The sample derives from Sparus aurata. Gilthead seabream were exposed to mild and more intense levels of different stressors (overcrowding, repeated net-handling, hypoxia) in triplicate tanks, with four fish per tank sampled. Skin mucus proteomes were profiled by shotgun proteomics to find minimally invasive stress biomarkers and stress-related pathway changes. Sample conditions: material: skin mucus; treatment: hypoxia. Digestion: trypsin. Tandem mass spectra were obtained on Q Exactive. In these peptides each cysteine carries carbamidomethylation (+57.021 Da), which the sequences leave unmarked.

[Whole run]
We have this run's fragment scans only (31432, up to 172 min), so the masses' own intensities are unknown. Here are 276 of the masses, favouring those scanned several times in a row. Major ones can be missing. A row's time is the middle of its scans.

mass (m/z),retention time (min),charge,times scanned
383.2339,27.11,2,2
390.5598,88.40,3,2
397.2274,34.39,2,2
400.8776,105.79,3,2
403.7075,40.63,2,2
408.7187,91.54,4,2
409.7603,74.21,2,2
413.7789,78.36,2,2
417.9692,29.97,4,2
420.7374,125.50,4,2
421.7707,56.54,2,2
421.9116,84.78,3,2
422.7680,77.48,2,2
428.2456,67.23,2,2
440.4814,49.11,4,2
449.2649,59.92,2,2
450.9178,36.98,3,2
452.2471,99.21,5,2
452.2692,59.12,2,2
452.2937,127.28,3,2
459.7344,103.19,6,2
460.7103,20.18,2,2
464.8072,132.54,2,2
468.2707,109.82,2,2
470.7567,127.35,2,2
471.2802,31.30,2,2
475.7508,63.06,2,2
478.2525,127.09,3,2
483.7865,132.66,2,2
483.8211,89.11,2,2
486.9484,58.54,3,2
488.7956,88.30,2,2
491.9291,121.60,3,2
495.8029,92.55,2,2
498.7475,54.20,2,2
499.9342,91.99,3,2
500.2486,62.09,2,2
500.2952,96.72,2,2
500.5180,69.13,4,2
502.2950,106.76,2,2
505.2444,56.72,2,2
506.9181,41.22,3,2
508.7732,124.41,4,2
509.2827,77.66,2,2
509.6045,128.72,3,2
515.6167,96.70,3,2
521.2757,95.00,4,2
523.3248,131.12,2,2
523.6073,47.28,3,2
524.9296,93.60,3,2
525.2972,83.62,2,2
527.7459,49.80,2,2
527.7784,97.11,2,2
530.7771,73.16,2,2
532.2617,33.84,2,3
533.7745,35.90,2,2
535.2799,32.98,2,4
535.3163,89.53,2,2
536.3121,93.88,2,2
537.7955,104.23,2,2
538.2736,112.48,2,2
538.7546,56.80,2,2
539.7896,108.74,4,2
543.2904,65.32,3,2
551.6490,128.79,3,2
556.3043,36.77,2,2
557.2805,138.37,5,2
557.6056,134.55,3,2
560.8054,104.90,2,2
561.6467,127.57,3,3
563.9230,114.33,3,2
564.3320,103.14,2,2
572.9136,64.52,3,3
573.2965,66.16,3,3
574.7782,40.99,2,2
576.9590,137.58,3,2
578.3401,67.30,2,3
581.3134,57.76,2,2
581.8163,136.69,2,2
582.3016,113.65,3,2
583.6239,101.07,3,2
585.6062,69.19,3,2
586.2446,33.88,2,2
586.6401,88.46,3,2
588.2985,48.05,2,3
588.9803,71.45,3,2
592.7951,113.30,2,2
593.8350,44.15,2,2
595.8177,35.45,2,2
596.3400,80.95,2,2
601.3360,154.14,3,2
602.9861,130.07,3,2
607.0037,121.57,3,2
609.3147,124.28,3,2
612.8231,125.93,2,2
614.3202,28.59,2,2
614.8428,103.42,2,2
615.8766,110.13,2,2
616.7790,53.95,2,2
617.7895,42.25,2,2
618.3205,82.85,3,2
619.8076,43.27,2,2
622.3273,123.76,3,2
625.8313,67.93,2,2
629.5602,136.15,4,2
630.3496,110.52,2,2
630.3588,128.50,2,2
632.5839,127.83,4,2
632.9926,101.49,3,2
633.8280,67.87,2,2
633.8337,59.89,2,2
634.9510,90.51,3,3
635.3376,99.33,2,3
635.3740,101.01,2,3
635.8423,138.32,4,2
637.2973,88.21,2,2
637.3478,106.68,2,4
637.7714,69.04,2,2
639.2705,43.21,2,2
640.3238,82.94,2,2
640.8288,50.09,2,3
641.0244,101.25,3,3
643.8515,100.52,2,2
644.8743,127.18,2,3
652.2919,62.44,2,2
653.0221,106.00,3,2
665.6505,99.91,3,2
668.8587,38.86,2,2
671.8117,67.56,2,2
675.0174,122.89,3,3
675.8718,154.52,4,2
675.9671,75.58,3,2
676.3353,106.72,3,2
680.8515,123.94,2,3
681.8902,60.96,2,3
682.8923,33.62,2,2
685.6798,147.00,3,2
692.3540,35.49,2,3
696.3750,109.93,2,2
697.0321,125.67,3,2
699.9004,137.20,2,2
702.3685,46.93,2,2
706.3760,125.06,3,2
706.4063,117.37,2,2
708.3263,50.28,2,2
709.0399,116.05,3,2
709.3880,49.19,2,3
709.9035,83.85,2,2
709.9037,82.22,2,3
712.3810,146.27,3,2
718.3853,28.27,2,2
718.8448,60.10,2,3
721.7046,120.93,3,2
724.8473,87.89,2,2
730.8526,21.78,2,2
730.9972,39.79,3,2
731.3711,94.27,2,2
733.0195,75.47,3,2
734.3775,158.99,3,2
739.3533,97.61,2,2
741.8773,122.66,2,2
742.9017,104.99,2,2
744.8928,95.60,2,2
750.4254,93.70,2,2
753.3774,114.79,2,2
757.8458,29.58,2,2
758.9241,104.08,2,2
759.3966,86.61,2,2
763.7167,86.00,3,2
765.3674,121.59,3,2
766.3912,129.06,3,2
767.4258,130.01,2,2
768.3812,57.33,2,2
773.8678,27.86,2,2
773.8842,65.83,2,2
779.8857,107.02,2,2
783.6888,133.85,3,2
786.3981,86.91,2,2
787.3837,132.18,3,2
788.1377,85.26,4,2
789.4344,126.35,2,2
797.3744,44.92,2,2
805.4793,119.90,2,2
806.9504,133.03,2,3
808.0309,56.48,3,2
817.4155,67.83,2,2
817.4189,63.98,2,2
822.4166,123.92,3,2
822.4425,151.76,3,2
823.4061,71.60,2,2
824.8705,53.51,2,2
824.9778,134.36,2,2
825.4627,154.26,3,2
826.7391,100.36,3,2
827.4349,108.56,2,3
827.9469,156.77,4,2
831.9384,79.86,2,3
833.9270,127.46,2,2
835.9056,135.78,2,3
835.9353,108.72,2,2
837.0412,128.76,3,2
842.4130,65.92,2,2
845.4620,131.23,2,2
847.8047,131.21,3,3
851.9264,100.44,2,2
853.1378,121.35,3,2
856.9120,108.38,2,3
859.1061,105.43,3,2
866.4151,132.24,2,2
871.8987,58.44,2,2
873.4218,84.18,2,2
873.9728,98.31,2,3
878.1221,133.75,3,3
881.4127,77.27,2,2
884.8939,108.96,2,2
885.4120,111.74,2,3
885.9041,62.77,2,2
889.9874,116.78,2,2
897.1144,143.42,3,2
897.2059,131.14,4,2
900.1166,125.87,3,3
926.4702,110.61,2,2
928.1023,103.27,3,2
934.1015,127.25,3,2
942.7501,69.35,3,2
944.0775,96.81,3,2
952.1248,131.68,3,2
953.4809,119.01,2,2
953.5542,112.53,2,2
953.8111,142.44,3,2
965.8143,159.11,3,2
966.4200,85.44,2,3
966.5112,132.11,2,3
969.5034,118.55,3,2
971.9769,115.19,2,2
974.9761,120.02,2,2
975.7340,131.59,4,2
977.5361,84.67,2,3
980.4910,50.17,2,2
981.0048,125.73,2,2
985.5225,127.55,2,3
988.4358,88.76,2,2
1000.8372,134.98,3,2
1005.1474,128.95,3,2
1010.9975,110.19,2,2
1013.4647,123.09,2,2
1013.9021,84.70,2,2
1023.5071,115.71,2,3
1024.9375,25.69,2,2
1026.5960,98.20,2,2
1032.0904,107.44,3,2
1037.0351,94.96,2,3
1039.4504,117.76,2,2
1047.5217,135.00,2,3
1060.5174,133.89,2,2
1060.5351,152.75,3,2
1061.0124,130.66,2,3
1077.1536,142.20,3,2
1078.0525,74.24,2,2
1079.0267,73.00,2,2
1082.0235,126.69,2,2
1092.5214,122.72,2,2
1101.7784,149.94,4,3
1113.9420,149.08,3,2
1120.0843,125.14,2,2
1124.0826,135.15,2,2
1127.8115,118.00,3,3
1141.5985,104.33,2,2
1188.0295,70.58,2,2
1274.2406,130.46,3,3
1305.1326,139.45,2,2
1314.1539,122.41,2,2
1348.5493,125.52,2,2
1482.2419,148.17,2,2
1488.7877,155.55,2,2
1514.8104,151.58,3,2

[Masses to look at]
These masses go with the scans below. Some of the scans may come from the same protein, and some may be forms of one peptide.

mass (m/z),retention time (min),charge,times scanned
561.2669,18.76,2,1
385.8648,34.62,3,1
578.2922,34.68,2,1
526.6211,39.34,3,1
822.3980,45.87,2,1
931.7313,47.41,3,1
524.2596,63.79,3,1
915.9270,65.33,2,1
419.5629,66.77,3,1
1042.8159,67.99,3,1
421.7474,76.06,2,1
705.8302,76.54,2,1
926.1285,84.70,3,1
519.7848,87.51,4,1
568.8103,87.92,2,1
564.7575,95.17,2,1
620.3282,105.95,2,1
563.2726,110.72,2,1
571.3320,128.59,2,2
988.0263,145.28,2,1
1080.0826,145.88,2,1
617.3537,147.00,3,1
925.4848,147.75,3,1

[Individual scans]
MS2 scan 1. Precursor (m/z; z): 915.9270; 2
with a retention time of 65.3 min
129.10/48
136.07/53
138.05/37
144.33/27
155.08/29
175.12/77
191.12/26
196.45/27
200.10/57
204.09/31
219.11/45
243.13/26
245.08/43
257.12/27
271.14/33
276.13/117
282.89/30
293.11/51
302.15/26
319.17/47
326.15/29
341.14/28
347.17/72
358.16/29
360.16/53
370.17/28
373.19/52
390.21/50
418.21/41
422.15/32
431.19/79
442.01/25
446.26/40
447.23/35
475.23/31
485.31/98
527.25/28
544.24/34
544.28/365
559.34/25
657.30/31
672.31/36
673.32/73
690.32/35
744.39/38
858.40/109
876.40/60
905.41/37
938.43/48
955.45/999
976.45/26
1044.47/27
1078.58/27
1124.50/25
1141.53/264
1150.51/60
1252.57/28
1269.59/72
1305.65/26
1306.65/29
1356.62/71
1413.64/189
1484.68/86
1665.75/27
Explained peaks: 955.45 = y9, 544.28 = y5, 1141.53 = y10, 1413.64 = y13, 276.13 = b3, 858.40 = y8, 1484.68 = y14, 175.12 = y1, 673.32 = y6, 347.17 = b4, 1269.59 = y11, 1356.62 = y12, 876.40 = b9, 200.10 = AGA internal, 373.19 = y3-NH3, 390.21 = y3, 938.43 = y9-NH3, 319.17 = a4, 219.11 = b2, 418.21 = b5, 672.31 = b8-H2O, 447.23 = y4, 690.32 = b8, 544.24 = b7-H2O, 271.14 = AGAA internal, 475.23 = b6, 155.08 = PG internal, 370.17 = PGSQ internal, 1252.57 = y11-NH3, 527.25 = y5-NH3, 1665.75 = y17-H2O, 257.12 = GAAG internal, 191.12 = a2, 1124.50 = y10-NH3
Possible identities: {"FAGAAGSQWPGQEPGSQR": 0.99}
Source protein: IK cytokine (ik, A0A671TTN1)

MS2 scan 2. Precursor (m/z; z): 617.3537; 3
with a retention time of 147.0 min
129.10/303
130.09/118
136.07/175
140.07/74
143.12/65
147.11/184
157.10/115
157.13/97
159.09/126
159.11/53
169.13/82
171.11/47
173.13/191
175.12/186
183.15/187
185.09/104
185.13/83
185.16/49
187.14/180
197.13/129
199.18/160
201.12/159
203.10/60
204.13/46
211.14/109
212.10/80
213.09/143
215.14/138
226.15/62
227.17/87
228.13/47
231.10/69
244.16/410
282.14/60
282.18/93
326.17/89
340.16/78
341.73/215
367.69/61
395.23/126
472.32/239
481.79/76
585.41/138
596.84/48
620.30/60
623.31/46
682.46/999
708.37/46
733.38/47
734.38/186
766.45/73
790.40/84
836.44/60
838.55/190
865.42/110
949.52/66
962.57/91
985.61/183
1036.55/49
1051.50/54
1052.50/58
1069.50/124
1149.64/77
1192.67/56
Explained peaks: 682.46 = y6, 472.32 = y4, 341.73 = y6^2, 838.55 = y8, 734.38 = b7, 175.12 = y1, 985.61 = y9, 585.41 = y5, 395.23 = b4, 1069.50 = b10, 157.10 = a2, 865.42 = b8, 185.09 = b2, 282.18 = PLA internal, 340.16 = PNQ internal, 282.14 = b3, 1052.50 = b10-H2O+i, 1051.50 = b10-H2O
Possible identities: {"SPPLPNQMFGVPLALLR": 0.90}
Source protein: Rho GTPase activating protein 1 (ARHGAP1, A0A671YF48)

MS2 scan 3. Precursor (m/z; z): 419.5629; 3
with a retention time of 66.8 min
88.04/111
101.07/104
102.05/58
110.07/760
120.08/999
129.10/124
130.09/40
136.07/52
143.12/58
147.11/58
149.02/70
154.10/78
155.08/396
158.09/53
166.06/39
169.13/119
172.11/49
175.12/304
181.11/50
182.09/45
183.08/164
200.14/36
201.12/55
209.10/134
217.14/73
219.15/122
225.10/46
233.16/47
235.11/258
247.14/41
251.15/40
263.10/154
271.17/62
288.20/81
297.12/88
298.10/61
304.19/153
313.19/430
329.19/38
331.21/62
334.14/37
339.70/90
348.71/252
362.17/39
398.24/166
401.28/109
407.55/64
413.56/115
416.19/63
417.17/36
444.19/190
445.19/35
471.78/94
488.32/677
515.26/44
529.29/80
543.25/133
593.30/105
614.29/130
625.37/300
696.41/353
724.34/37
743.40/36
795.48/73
Explained peaks: 120.08 = F immonium, 110.07 = H immonium, 488.32 = y4, 313.19 = y5^2, 696.41 = y6, 175.12 = y1, 625.37 = y5, 235.11 = DF-CO internal, 348.71 = y6^2, 444.19 = b4-H2O, 398.24 = y7^2, 183.08 = b2-NH3, 263.10 = DF internal, 304.19 = y5-H2O^2, 209.10 = AH internal, 543.25 = b5-H2O, 614.29 = b6-H2O, 219.15 = FV-CO internal, 413.56 = prec-H2O^3, 88.04 = D immonium, 401.28 = y3, 101.07 = a1, 471.78 = y8^2, 339.70 = y6-H2O^2, 297.12 = b3-H2O, 288.20 = y2, 529.29 = y9^2, 795.48 = y7, 271.17 = y2-NH3, 298.10 = b3-NH3, 201.12 = SI internal, 158.09 = y1-NH3, 181.11 = AH-CO internal, 172.11 = a2, 225.10 = HS internal, 182.09 = b2-H2O, 247.14 = FV internal, 362.17 = DFV internal, 334.14 = ADF internal
Possible identities: {"QADFVAHSILR": 0.99}
Source protein: GMP synthase [glutamine-hydrolyzing] (GMPS, A0A671YCN0)

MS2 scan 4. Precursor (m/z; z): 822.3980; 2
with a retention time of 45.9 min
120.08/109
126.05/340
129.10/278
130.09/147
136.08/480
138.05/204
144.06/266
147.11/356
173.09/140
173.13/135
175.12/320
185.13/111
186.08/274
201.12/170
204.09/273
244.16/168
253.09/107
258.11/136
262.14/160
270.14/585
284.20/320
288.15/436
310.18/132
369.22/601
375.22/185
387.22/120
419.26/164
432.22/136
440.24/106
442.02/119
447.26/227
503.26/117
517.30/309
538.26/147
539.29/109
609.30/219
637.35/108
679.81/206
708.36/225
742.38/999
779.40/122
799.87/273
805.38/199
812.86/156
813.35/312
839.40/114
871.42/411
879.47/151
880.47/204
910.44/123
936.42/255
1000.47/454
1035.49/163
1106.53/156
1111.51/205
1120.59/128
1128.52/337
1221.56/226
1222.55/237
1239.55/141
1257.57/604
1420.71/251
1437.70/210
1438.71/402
Explained peaks: 147.11 = y1, 517.30 = y5, 129.10 = y1-H2O, 936.42 = y9, 1221.56 = y12, 708.36 = b7, 609.30 = b6, 679.81 = y13^2, 805.38 = y8, 1035.49 = y10, 1106.53 = y11, 130.09 = y1-NH3, 538.26 = b5, 173.09 = b2, 910.44 = b9, 839.40 = b8
Possible identities: {"TALHDAVMAGCPSSVK": 0.99}
Source protein: Uveal autoantigen with coiled-coil domains and ankyrin repeats (UACA, A0A671TN14)

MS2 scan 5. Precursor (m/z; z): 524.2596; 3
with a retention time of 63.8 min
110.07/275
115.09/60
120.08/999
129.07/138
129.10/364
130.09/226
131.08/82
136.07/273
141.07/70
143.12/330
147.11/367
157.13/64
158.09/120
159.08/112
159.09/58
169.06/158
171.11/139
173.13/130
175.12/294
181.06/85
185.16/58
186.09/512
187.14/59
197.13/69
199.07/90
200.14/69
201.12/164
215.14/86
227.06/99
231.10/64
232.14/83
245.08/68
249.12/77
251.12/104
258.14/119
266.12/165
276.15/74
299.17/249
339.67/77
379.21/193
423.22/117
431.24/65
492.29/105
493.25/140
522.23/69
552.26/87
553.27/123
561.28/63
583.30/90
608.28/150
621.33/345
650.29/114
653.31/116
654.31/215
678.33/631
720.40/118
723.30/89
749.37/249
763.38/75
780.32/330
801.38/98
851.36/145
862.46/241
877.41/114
Explained peaks: 120.08 = F immonium, 621.33 = b5, 780.32 = y7, 175.12 = y1, 110.07 = H immonium, 379.21 = b3, 266.12 = b2, 608.28 = y5, 851.36 = y8, 493.25 = y4, 158.09 = y1-NH3, 720.40 = b6, 492.29 = b4, 723.30 = y6, 232.14 = y2
Possible identities: {"HQIIEVAGDDNFGR": 0.99}
Source protein: Rho GTPase activating protein 1 (ARHGAP1, A0A671YF48)

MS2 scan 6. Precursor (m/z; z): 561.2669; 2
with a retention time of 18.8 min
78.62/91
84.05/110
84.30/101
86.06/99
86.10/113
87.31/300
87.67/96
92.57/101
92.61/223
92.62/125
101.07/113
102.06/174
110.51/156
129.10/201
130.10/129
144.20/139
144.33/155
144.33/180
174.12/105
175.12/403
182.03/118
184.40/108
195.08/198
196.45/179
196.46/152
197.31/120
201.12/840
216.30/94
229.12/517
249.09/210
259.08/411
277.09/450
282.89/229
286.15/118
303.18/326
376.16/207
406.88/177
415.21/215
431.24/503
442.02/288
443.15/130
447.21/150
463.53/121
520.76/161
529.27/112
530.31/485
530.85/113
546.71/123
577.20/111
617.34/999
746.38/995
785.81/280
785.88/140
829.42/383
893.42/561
Explained peaks: 617.34 = y5, 746.38 = y6, 201.12 = a2, 893.42 = y7, 229.12 = b2, 431.24 = y3, 530.31 = y4, 277.09 = EM[+15.9949] internal, 259.08 = EM[+15.9949]-H2O internal, 175.12 = y1, 829.42 = y7-CH4SO, 303.18 = y2, 415.21 = y7-CH4SO^2, 249.09 = EM[+15.9949]-CO internal, 376.16 = b3, 102.06 = E immonium, 447.21 = y7^2, 286.15 = y2-NH3, 101.07 = Q immonium, 529.27 = prec-CH4SO^2, 84.05 = E-H2O immonium
Possible identities: {"VEM[+15.9949]ESVQQR": 0.99}
Source protein: Uveal autoantigen with coiled-coil domains and ankyrin repeats (UACA, A0A671TN14)

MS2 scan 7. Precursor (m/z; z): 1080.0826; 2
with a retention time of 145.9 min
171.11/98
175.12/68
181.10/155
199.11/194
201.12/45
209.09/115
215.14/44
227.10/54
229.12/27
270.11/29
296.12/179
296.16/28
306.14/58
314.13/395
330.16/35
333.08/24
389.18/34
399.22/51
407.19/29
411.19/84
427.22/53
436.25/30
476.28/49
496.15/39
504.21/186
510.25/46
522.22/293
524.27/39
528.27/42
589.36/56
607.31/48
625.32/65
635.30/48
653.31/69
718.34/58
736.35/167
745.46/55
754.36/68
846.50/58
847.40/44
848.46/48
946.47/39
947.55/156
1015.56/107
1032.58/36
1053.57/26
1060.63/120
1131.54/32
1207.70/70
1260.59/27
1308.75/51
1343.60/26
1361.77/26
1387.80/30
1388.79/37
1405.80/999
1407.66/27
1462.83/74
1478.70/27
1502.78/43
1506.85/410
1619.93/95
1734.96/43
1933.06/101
Explained peaks: 1405.80 = y13, 1506.85 = y14, 314.13 = PTD internal, 522.22 = b5-H2O, 199.11 = a2, 296.12 = PTD-H2O internal, 736.35 = b7-H2O, 947.55 = y9, 1060.63 = y10, 209.09 = b2-H2O, 1015.56 = y19^2, 1933.06 = y18, 1619.93 = y15, 411.19 = PPTD internal, 1207.70 = y11, 653.31 = b6, 754.36 = b7, 175.12 = y1, 625.32 = a6, 306.14 = b3-H2O, 846.50 = y8, 589.36 = y5, 745.46 = y7, 227.10 = b2, 427.22 = PTDI internal, 1308.75 = y12, 476.28 = y4, 635.30 = b6-H2O, 201.12 = LS internal, 215.14 = IT internal, 1734.96 = y16, 528.27 = PTDIT internal, 524.27 = PPTDI internal, 330.16 = TDI internal, 1387.80 = y13-H2O, 407.19 = b4-H2O, 296.16 = a3, 229.12 = DI internal
Possible identities: {"EPPTDITPTFLTTGVLSTLR": 0.99}
Source protein: GMP synthase [glutamine-hydrolyzing] (GMPS, A0A671YCN0)

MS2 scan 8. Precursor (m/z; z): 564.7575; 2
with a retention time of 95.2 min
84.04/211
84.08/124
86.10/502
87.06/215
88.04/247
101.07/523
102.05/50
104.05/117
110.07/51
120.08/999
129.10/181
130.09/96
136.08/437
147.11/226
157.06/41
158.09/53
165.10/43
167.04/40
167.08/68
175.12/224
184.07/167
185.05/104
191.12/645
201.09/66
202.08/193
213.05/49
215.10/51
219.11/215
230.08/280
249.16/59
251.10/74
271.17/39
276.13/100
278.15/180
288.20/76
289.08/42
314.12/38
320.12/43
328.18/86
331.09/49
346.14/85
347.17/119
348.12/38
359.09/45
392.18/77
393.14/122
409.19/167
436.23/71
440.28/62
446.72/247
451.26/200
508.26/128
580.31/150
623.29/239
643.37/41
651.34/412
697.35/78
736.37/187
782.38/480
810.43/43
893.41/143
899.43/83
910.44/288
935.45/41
Explained peaks: 86.10 = L/I immonium, 136.08 = Y immonium, 230.08 = b2, 88.04 = D immonium, 623.29 = y5, 147.11 = y1, 87.06 = a1, 202.08 = a2, 736.37 = y6, 129.10 = y1-H2O, 278.15 = y2, 409.19 = y3, 508.26 = y4, 84.08 = K-NH3 immonium, 393.14 = b3, 104.05 = M immonium, 130.09 = y1-NH3, 328.18 = LDV internal, 346.14 = DVM internal, 899.43 = y7, 392.18 = DYL internal, 213.05 = b2-NH3
Possible identities: {"NDYLDVMMK": 0.99}
Source protein: Protein disulfide-isomerase A6 (PDIA6, A0A671WDS1)
Likely also present: AFQMAEYLR (2+, m/z 564.78): 175.12 = y1, 219.11 = b2, 288.20 = y2, 347.17 = b3, 451.26 = y3, 580.31 = y4, 651.34 = y5, 782.38 = y6, 910.44 = y7

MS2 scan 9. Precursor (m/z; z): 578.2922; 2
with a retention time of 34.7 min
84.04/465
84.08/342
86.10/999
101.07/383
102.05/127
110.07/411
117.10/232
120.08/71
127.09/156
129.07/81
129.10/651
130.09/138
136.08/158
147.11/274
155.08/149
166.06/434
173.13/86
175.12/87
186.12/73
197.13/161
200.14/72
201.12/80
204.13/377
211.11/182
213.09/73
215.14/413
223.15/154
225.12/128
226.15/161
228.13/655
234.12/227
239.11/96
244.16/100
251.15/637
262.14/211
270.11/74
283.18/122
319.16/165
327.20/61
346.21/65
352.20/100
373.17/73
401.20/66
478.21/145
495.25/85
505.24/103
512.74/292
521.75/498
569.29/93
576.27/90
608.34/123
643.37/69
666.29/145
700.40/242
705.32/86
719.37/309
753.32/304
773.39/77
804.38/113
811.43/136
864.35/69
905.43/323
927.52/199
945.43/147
Explained peaks: 86.10 = L/I immonium, 129.10 = y1-H2O, 251.15 = b2, 521.75 = y9^2, 84.04 = E-H2O immonium, 110.07 = H immonium, 204.13 = y2, 84.08 = K-NH3 immonium, 905.43 = y8, 512.74 = y9-H2O^2, 147.11 = y1, 319.16 = y3, 223.15 = a2, 130.09 = y1-NH3, 102.05 = E immonium, 804.38 = y7, 505.24 = y4, 352.20 = b3, 569.29 = prec-H2O^2, 576.27 = y5, 705.32 = y6, 186.12 = y2-H2O, 401.20 = TVEA internal
Possible identities: {"IHTVEAWDGK": 0.99}
Source protein: Protein disulfide-isomerase A6 (PDIA6, A0A671WDS1)

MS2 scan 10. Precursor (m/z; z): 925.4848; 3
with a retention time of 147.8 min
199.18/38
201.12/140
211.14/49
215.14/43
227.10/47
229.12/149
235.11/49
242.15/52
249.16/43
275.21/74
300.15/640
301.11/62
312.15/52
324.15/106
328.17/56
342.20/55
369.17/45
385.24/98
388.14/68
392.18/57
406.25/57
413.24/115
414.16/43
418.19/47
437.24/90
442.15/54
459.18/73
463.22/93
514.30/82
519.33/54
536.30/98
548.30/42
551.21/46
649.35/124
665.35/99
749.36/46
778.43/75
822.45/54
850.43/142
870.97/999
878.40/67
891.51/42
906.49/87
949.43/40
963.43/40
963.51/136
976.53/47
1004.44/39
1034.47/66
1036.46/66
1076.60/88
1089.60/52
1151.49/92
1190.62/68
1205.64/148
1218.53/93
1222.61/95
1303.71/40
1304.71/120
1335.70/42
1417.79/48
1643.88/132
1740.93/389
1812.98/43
Explained peaks: 870.97 = y15^2, 300.15 = b3, 1740.93 = y15, 229.12 = LD internal, 1205.64 = y10, 850.43 = y7, 201.12 = LS internal, 963.51 = y8, 1643.88 = y14, 1304.71 = y11, 413.24 = b4, 324.15 = PPE internal, 665.35 = PPELVE internal, 536.30 = PPELV internal, 385.24 = a4, 437.24 = PPEL internal, 1076.60 = y9, 906.49 = y16^2, 275.21 = y2, 388.14 = SDNA internal, 1034.47 = b10, 301.11 = DNA internal, 406.25 = y3, 392.18 = DLY internal, 342.20 = LDL internal, 519.33 = y4, 822.45 = y14^2, 1417.79 = y12, 227.10 = PE internal, 963.43 = b9
Possible identities: {"ALDLYSDNAAPPELVEILSEDIMKK": 0.90}
Source protein: Protein disulfide-isomerase A6 (PDIA6, A0A671WDS1)

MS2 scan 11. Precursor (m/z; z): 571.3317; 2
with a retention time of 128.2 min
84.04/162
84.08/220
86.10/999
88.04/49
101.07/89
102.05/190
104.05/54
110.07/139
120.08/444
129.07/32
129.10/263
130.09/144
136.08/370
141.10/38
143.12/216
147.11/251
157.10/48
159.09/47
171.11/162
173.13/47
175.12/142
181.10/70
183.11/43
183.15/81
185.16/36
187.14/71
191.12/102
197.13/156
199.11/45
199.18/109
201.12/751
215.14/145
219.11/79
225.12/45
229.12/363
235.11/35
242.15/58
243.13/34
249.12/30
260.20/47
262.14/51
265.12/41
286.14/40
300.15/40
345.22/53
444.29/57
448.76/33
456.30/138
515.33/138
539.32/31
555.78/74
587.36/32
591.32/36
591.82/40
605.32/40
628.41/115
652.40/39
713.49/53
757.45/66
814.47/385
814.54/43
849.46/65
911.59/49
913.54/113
Explained peaks: 86.10 = L/I immonium, 201.12 = a2, 814.47 = y8, 229.12 = b2, 102.05 = E immonium, 84.04 = E-H2O immonium, 175.12 = y1, 515.33 = y5, 628.41 = y6, 913.54 = y9, 757.45 = y7, 242.15 = AVA internal, 444.29 = y4, 345.22 = y3, 88.04 = a1, 300.15 = GEL internal, 286.14 = VGE internal, 448.76 = y9-NH3^2
Possible identities: {"DLVGELAVAVR": 0.99}
Source protein: Alpha-L-fucosidase (FUCA1, A0A671U1Y4)

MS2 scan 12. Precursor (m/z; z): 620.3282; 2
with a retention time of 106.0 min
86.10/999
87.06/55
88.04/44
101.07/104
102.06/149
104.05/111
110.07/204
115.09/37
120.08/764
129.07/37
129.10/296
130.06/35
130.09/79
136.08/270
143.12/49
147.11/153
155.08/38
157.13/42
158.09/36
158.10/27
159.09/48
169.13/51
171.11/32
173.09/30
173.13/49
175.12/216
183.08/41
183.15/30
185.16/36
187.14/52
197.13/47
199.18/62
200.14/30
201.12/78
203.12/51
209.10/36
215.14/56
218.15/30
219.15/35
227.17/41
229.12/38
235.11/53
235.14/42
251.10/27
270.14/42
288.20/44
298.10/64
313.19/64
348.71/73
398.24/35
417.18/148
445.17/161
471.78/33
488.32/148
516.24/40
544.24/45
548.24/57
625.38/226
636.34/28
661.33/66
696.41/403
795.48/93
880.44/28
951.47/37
Relative to scan 3, the neutral mass is about 17.03 Da lighter. Shared peaks include scan 3's y4, y5, y5^2, y6, y6^2, y7, y7^2 and y8^2.
Explained peaks: 86.10 = L/I immonium, 120.08 = F immonium, 696.41 = y6, 625.38 = y5, 175.12 = y1, 110.07 = H immonium, 445.17 = b4, 488.32 = y4, 417.18 = a4, 101.07 = Q immonium, 795.48 = y7, 201.12 = SI internal, 348.71 = y6^2, 298.10 = b3, 313.19 = y5^2, 199.18 = IL-CO internal, 173.13 = SI-CO internal, 143.12 = VA-CO internal, 544.24 = b5, 88.04 = D immonium, 288.20 = y2, 227.17 = IL internal, 183.08 = b2, 516.24 = a5, 155.08 = a2, 209.10 = AH internal, 158.09 = y1-NH3, 398.24 = y7^2, 471.78 = y8^2, 171.11 = VA internal
Possible identities: {"[-17.0265]-QADFVAHSILR": 0.99}
Source protein: GMP synthase [glutamine-hydrolyzing] (GMPS, A0A671YCN0)

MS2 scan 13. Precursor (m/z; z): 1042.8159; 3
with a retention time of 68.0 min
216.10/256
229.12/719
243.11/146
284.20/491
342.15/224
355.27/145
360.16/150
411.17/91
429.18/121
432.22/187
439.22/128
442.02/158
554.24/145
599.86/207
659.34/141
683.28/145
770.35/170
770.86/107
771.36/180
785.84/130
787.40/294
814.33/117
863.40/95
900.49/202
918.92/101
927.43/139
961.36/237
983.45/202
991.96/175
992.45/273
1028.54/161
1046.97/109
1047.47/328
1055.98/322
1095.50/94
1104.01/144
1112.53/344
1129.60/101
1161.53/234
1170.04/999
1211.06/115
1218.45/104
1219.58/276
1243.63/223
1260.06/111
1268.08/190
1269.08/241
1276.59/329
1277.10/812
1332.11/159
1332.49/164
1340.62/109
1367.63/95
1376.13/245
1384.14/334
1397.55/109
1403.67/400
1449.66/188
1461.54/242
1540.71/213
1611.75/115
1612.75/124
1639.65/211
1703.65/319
Explained peaks: 1170.04 = y19^2, 1277.10 = y21^2+i, 229.12 = b2, 1403.67 = y11, 1112.53 = y18^2, 1384.14 = y23^2, 1276.59 = y21^2, 1047.47 = y17-NH3^2, 1055.98 = y17^2, 787.40 = y6, 1219.58 = y20^2, 992.45 = y16^2+i, 216.10 = SQ internal, 342.15 = b3-H2O, 1243.63 = y10, 1540.71 = y12, 900.49 = y7, 983.45 = y16-NH3^2, 1268.08 = y21-NH3^2, 1449.66 = y24^2, 432.22 = y3, 771.36 = y12^2+i, 991.96 = y16^2, 770.35 = b7-H2O, 1028.54 = y8, 1332.11 = y22-NH3^2, 360.16 = b3, 243.11 = QN internal, 1104.01 = y18-NH3^2, 659.34 = y5, 927.43 = y15^2, 1612.75 = y13+i, 429.18 = b4-H2O, 1211.06 = y20-NH3^2, 1611.75 = y13, 1340.62 = y22^2, 1046.97 = y17-H2O^2, 770.86 = y12^2, 1129.60 = y9, 918.92 = y15-NH3^2, 863.40 = y14^2
Possible identities: {"EVMSQNVDLQEQNAHCNTQIQNLQER": 0.99}
Source protein: Uveal autoantigen with coiled-coil domains and ankyrin repeats (UACA, A0A671TN14)

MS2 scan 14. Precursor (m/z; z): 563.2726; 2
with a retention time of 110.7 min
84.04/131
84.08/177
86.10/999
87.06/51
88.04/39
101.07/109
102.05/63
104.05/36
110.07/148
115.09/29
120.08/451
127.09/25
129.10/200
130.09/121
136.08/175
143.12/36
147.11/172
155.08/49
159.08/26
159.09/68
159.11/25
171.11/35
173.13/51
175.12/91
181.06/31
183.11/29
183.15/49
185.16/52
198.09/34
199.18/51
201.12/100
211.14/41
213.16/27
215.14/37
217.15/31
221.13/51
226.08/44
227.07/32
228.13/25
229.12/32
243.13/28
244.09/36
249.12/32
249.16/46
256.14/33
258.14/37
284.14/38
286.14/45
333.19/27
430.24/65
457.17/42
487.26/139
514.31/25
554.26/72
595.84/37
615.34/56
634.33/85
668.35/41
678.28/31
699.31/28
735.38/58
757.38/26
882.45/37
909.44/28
Explained peaks: 120.08 = F immonium, 129.10 = y1-H2O, 84.08 = K-NH3 immonium, 147.11 = y1, 487.26 = y4, 84.04 = Q-NH3 immonium, 130.09 = y1-NH3, 101.07 = a1, 634.33 = y5, 554.26 = prec-H2O^2, 159.09 = W immonium, 430.24 = y3, 735.38 = y6, 226.08 = b2-H2O, 88.04 = D immonium, 882.45 = y7, 244.09 = b2, 227.07 = b2-NH3, 678.28 = b6-H2O, 333.19 = y2
Possible identities: {"QDFTFGPWK": 0.99}
Source protein: TIP41-like protein (TIPRL, A0A671TTM7)

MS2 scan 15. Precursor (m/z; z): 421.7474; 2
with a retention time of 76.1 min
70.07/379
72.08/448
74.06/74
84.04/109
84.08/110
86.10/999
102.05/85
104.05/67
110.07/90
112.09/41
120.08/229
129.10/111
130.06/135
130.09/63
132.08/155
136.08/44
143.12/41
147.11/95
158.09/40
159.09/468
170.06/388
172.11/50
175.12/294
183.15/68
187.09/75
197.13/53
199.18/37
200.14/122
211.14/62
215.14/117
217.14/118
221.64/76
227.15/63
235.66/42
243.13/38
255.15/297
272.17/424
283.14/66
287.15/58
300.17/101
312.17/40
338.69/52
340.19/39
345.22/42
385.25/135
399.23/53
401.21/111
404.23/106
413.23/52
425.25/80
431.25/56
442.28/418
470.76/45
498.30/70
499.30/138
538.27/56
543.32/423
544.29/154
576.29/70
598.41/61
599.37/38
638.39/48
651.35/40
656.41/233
Explained peaks: 86.10 = L/I immonium, 159.09 = W immonium, 272.17 = a2, 543.32 = y5, 442.28 = y4, 70.07 = P immonium, 175.12 = y1, 656.41 = y6, 215.14 = LT internal, 401.21 = b3, 300.17 = b2, 425.25 = y4-NH3, 221.64 = y4^2, 74.06 = T immonium, 197.13 = LT-H2O internal, 413.23 = prec-NH3^2, 638.39 = y6-H2O, 345.22 = y3, 112.09 = R-NH3 immonium, 158.09 = y1-NH3
Possible identities: {"WLTPGLR": 0.99}
Source protein: B30.2/SPRY domain-containing protein (LOC115577963, A0A671WV91)
Likely also present: LREVVETPLLHPER (4+, m/z 422.74): 399.23 = b3, 498.30 = b4, 538.27 = y4, 651.35 = y5

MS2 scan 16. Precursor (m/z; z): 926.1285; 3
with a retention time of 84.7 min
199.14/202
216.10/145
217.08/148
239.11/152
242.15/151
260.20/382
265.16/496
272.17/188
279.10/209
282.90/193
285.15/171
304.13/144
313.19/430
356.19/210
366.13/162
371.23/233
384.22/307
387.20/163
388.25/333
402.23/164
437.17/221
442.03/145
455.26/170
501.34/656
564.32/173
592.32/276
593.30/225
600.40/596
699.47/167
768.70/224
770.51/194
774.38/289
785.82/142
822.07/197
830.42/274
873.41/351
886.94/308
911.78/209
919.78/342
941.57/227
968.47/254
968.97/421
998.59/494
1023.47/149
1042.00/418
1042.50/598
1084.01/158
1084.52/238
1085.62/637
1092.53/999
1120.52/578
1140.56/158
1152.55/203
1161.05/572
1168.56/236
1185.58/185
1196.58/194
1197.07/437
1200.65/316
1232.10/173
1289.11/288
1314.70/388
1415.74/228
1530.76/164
Explained peaks: 1092.53 = y19^2, 1042.50 = y18^2+i, 1161.05 = y20^2, 265.16 = y4^2, 1197.07 = y21^2+i, 313.19 = b3, 968.97 = y17^2+i, 1042.00 = y18^2, 919.78 = prec-H2O^3, 886.94 = y16^2, 384.22 = b4, 1289.11 = y23^2, 592.32 = b6, 968.47 = y17^2, 1084.52 = y19-NH3^2+i, 1168.56 = y10-NH3, 593.30 = y10^2, 356.19 = y3-NH3, 1152.55 = y20-NH3^2, 199.14 = b2, 1196.58 = y21^2, 272.17 = y2, 1185.58 = y10, 1232.10 = y22^2, 564.32 = a6, 285.15 = VNA internal, 455.26 = b5, 387.20 = y6^2, 1084.01 = y19-NH3^2
Possible identities: {"VVNAAHTFYNGTTTLPISDEDRTPR isolated at M+1": 0.99}
Source protein: GMP synthase [glutamine-hydrolyzing] (GMPS, A0A671YCN0)

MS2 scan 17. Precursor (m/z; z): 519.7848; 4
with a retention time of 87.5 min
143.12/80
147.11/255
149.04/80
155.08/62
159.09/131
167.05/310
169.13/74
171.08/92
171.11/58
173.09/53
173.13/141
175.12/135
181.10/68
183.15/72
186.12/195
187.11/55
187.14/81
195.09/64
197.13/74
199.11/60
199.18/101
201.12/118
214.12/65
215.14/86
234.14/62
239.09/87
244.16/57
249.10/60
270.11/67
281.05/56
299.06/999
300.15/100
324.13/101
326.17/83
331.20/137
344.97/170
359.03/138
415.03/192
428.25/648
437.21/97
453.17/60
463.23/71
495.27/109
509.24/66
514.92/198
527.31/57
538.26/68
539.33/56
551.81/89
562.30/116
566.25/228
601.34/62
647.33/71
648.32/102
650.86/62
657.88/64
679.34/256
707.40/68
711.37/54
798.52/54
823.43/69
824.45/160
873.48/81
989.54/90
Explained peaks: 428.25 = y4, 679.34 = b6, 147.11 = y1, 566.25 = b5, 331.20 = y3, 562.30 = PDHLV internal, 495.27 = y9^2, 324.13 = EGH internal, 300.15 = b3, 437.21 = b4, 989.54 = y9, 215.14 = a2, 463.23 = LPDH internal, 538.26 = a5, 234.14 = y2, 650.86 = y12^2, 453.17 = EGHE internal, 527.31 = y5
Possible identities: {"LEGHELPPTLPDHLVPPSK": 0.99}
Source protein: EH domain-containing protein 1 (EHD1, A0A671WGY5)

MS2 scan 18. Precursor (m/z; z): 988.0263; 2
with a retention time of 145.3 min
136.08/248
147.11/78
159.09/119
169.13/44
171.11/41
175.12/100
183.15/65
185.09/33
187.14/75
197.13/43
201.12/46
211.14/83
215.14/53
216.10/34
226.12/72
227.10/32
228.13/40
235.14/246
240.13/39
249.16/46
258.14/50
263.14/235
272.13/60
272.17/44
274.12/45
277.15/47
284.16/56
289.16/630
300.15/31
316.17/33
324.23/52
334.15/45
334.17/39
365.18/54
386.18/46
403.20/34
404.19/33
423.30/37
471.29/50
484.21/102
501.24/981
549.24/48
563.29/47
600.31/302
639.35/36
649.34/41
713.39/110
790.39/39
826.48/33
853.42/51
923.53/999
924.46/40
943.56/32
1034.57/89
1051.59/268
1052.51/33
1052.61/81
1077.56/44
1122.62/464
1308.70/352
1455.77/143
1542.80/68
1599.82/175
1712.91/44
Explained peaks: 923.53 = y8, 501.24 = y4, 289.16 = y2, 1122.62 = y10, 1308.70 = y11, 600.31 = y5, 1051.59 = y9, 136.08 = Y immonium, 235.14 = a2, 263.14 = b2, 1599.82 = y14, 1455.77 = y12, 159.09 = W immonium, 713.39 = y6, 484.21 = y4-NH3, 175.12 = y1, 1034.57 = y9-NH3, 211.14 = PL internal, 226.12 = QP internal, 1542.80 = y13, 183.15 = PL-CO internal, 272.13 = y2-NH3, 324.23 = PLL internal, 853.42 = b7, 258.14 = IGS internal, 277.15 = YI internal, 249.16 = YI-CO internal, 386.18 = y3-H2O, 334.15 = FW internal, 169.13 = VP-CO internal, 1712.91 = y15, 197.13 = VP internal, 649.34 = b6-H2O, 171.11 = IG internal, 924.46 = b8, 334.17 = YIG internal, 240.13 = IGS-H2O internal, 423.30 = PLLV internal, 1052.51 = b9, 404.19 = y3, 826.48 = y7
Possible identities: {"VYIGSFWAQPLLVPDNR": 0.99}
Source protein: EH domain-containing protein 1 (EHD1, A0A671WGY5)

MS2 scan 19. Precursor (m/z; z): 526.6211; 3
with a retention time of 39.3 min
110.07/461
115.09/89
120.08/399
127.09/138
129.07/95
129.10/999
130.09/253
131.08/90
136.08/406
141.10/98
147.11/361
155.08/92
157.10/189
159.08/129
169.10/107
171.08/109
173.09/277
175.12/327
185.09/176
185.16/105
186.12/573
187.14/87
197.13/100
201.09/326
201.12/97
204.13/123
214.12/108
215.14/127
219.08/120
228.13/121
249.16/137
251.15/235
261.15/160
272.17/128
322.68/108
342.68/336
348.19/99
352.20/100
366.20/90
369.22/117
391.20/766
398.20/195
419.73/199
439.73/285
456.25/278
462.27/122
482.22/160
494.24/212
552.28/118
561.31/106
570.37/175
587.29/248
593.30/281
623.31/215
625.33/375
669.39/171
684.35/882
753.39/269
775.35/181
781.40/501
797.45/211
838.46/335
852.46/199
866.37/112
Explained peaks: 684.35 = y6, 391.20 = y7^2, 781.40 = y7, 342.68 = y6^2, 175.12 = y1, 456.25 = y4, 587.29 = y5, 797.45 = b8, 398.20 = PTAQ internal, 669.39 = b7, 249.16 = b5^2, 159.08 = b2, 272.17 = y2, 369.22 = y3, 352.20 = y3-NH3, 131.08 = a2
Possible identities: {"ASLKPTAQPPMSPPR": 0.99}
Source protein: Rho GTPase activating protein 1 (ARHGAP1, A0A671YF48)

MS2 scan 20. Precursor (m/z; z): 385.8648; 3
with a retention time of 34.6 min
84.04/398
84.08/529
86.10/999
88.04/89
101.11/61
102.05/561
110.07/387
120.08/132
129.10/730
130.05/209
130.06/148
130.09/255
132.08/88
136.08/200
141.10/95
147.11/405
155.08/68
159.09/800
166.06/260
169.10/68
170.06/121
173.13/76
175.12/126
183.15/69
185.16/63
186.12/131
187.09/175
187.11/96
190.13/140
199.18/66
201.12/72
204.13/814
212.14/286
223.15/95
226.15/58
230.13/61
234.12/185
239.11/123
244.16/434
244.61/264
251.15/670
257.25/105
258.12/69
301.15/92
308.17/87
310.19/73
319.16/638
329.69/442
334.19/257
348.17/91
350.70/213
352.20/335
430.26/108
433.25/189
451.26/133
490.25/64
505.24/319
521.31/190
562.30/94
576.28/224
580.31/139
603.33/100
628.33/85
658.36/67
The same neutral mass as scan 9, at another charge and at about the same time. Shared peaks include that scan's b2, b3, y1, y2, y3, y4 and y5.
Explained peaks: 86.10 = L/I immonium, 204.13 = y2, 159.09 = W immonium, 129.10 = y1-H2O, 251.15 = b2, 319.16 = y3, 102.05 = E immonium, 84.08 = K-NH3 immonium, 147.11 = y1, 84.04 = E-H2O immonium, 110.07 = H immonium, 352.20 = b3, 505.24 = y4, 244.61 = y4-NH3^2, 334.19 = b3-H2O, 130.09 = y1-NH3, 576.28 = y5, 433.25 = b4-H2O, 580.31 = b5, 451.26 = b4, 186.12 = y2-H2O, 239.11 = HT internal, 187.11 = y2-NH3, 223.15 = a2, 562.30 = b5-H2O, 301.15 = y3-H2O, 88.04 = D immonium, 173.13 = TV-CO internal, 201.12 = TV internal, 258.12 = AW internal, 230.13 = AW-CO internal, 101.11 = K immonium
Possible identities: {"IHTVEAWDGK": 0.99}
Source protein: Protein disulfide-isomerase A6 (PDIA6, A0A671WDS1)

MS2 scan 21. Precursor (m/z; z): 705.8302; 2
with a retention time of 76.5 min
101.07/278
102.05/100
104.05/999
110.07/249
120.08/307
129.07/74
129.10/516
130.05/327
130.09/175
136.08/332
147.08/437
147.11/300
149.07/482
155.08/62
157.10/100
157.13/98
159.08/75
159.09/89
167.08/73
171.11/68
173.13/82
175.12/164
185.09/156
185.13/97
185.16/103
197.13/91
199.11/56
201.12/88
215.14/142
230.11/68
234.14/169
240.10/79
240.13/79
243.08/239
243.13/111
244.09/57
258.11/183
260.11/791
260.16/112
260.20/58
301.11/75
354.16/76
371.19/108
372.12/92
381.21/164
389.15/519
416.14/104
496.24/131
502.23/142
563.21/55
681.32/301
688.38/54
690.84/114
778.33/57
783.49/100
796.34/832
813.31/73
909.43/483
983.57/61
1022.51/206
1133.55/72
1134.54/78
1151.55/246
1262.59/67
Explained peaks: 104.05 = M immonium, 796.34 = y7, 260.11 = b2, 389.15 = b3, 129.10 = y1-H2O, 909.43 = y8, 120.08 = F immonium, 681.32 = y6, 147.11 = y1, 101.07 = Q immonium, 1151.55 = y10, 243.08 = b2-NH3, 1022.51 = y9, 258.11 = QE internal, 130.09 = y1-NH3, 234.14 = y2, 381.21 = y3, 215.14 = EL-CO internal, 502.23 = b4, 496.24 = y4, 243.13 = EL internal, 371.19 = QEL internal, 416.14 = N[+0.9840]GQD internal, 102.05 = E immonium, 372.12 = b3-NH3, 240.10 = QE-H2O internal, 1134.54 = y10-H2O+i, 301.11 = N[+0.9840]GQ internal, 1133.55 = y10-H2O, 230.11 = QE-CO internal, 1262.59 = y11-NH3, 244.09 = QD internal, 778.33 = y7-H2O
Possible identities: {"MQELLN[+0.9840]GQDFSK": 0.99}
Source protein: EH domain-containing protein 1 (EHD1, A0A671WGY5)

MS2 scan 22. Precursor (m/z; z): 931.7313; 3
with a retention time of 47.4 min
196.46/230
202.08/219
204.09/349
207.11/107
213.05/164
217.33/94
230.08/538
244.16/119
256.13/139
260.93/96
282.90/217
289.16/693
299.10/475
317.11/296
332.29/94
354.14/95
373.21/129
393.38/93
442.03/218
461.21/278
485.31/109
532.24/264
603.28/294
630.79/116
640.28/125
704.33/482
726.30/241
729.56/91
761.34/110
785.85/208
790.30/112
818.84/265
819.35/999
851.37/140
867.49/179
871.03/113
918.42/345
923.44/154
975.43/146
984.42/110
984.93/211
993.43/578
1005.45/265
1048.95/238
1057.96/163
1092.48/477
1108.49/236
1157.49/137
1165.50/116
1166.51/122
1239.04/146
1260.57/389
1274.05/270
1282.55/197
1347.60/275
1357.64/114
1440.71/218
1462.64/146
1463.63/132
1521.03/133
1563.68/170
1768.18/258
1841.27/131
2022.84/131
Explained peaks: 819.35 = y8, 289.16 = y2, 993.43 = y20^2, 230.08 = b2, 704.33 = y7, 1092.48 = y11, 299.10 = b3-H2O, 1260.57 = y13, 918.42 = y9, 317.11 = b3, 603.28 = y6, 461.21 = y4, 1347.60 = y14, 1274.05 = y25-NH3^2, 1005.45 = y10, 532.24 = y5, 1048.95 = y21-H2O^2, 1108.49 = y22^2, 202.08 = a2, 984.93 = y20-NH3^2, 1282.55 = y25^2, 1563.68 = y16, 213.05 = b2-NH3, 1057.96 = y21^2, 1239.04 = y24^2, 1462.64 = y15, 256.13 = SPA internal, 1165.50 = y23^2, 630.79 = y13^2, 790.30 = b7-H2O, 984.42 = y20-H2O^2, 354.14 = HTD internal
Possible identities: {"NDSFNTEPTSHTDSPASSVDTAAGDNR": 0.99}
Source protein: Rho GTPase activating protein 45 (ARHGAP45, A0A671U2R3)

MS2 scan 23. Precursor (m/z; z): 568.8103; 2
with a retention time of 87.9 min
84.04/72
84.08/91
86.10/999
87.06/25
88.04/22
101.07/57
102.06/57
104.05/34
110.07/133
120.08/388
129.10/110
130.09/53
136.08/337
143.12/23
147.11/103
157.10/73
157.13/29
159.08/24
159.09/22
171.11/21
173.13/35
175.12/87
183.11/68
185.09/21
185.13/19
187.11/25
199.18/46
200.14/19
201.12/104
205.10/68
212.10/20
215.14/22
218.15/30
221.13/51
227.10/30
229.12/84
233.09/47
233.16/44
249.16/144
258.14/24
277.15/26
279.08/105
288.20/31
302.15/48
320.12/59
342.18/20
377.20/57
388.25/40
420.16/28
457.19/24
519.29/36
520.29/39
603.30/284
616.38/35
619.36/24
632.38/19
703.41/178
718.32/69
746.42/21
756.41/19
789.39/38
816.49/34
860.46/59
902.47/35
Explained peaks: 86.10 = L/I immonium, 136.08 = Y immonium, 249.16 = a2, 129.10 = y1-H2O, 201.12 = y2-NH3, 147.11 = y1, 84.08 = K-NH3 immonium, 860.46 = y8, 130.09 = y1-NH3, 302.15 = LMG internal, 388.25 = y4, 519.29 = y5, 104.05 = M immonium, 218.15 = y2, 157.13 = LA-CO internal, 277.15 = b2, 87.06 = N immonium, 143.12 = GL-CO internal, 746.42 = y7, 171.11 = GL internal, 342.18 = NNL internal, 185.13 = LA internal, 632.38 = y6, 200.14 = y2-H2O
Possible identities: {"LYNNLMGLAK": 0.99}
Source protein: Rho GTPase activating protein 45 (ARHGAP45, A0A671U2R3)

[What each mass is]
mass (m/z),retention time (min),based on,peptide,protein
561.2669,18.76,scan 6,VEM[+15.9949]ESVQQR,UACA
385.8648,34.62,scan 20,IHTVEAWDGK,PDIA6
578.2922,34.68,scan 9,IHTVEAWDGK,PDIA6
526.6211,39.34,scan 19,ASLKPTAQPPMSPPR,ARHGAP1
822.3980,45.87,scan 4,TALHDAVMAGCPSSVK,UACA
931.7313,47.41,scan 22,NDSFNTEPTSHTDSPASSVDTAAGDNR,ARHGAP45
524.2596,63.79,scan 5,HQIIEVAGDDNFGR,ARHGAP1
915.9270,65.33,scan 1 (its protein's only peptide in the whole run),FAGAAGSQWPGQEPGSQR,IK cytokine (A0A671TTN1) (rests on one peptide)
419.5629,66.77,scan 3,QADFVAHSILR,GMPS
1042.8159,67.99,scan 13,EVMSQNVDLQEQNAHCNTQIQNLQER,UACA
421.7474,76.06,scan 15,WLTPGLR,B30.2/SPRY domain-containing protein (A0A671WV91)
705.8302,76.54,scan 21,MQELLN[+0.9840]GQDFSK,EHD1
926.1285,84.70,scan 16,VVNAAHTFYNGTTTLPISDEDRTPR isolated at M+1,GMPS
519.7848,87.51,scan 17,LEGHELPPTLPDHLVPPSK,EHD1
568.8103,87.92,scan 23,LYNNLMGLAK,ARHGAP45
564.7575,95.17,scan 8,NDYLDVMMK,PDIA6
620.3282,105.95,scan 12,[-17.0265]-QADFVAHSILR,GMPS
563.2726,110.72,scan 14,QDFTFGPWK,TIPRL
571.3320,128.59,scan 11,DLVGELAVAVR,FUCA1
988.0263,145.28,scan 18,VYIGSFWAQPLLVPDNR,EHD1
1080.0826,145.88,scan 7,EPPTDITPTFLTTGVLSTLR,GMPS
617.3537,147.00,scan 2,SPPLPNQMFGVPLALLR,ARHGAP1
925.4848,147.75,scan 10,ALDLYSDNAAPPELVEILSEDIMKK,PDIA6

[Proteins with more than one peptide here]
- Scans 2, 5 and 19: 3 peptides of Rho GTPase activating protein 1 (ARHGAP1, A0A671YF48). These scans cover residues 67-80 and 216-247 of its 429 residues.
- Scans 3, 7, 12 and 16: 3 peptides of GMP synthase [glutamine-hydrolyzing] (GMPS, A0A671YCN0). These scans cover residues 297-321 and 571-601 of its 694 residues.
- Scans 4, 6 and 13: 3 peptides of Uveal autoantigen with coiled-coil domains and ankyrin repeats (UACA, A0A671TN14). These scans cover residues 151-166, 1025-1033 and 1071-1096 of its 1409 residues.
- Scans 8, 9, 10 and 20: 3 peptides of Protein disulfide-isomerase A6 (PDIA6, A0A671WDS1). These scans cover residues 270-294, 319-327 and 411-420 of its 446 residues.
- Scans 17, 18 and 21: 3 peptides of EH domain-containing protein 1 (EHD1, A0A671WGY5). These scans cover residues 247-263, 354-365 and 507-525 of its 532 residues.
- Scans 22 and 23: 2 peptides of Rho GTPase activating protein 45 (ARHGAP45, A0A671U2R3). These scans cover residues 665-691 and 935-944 of its 1278 residues.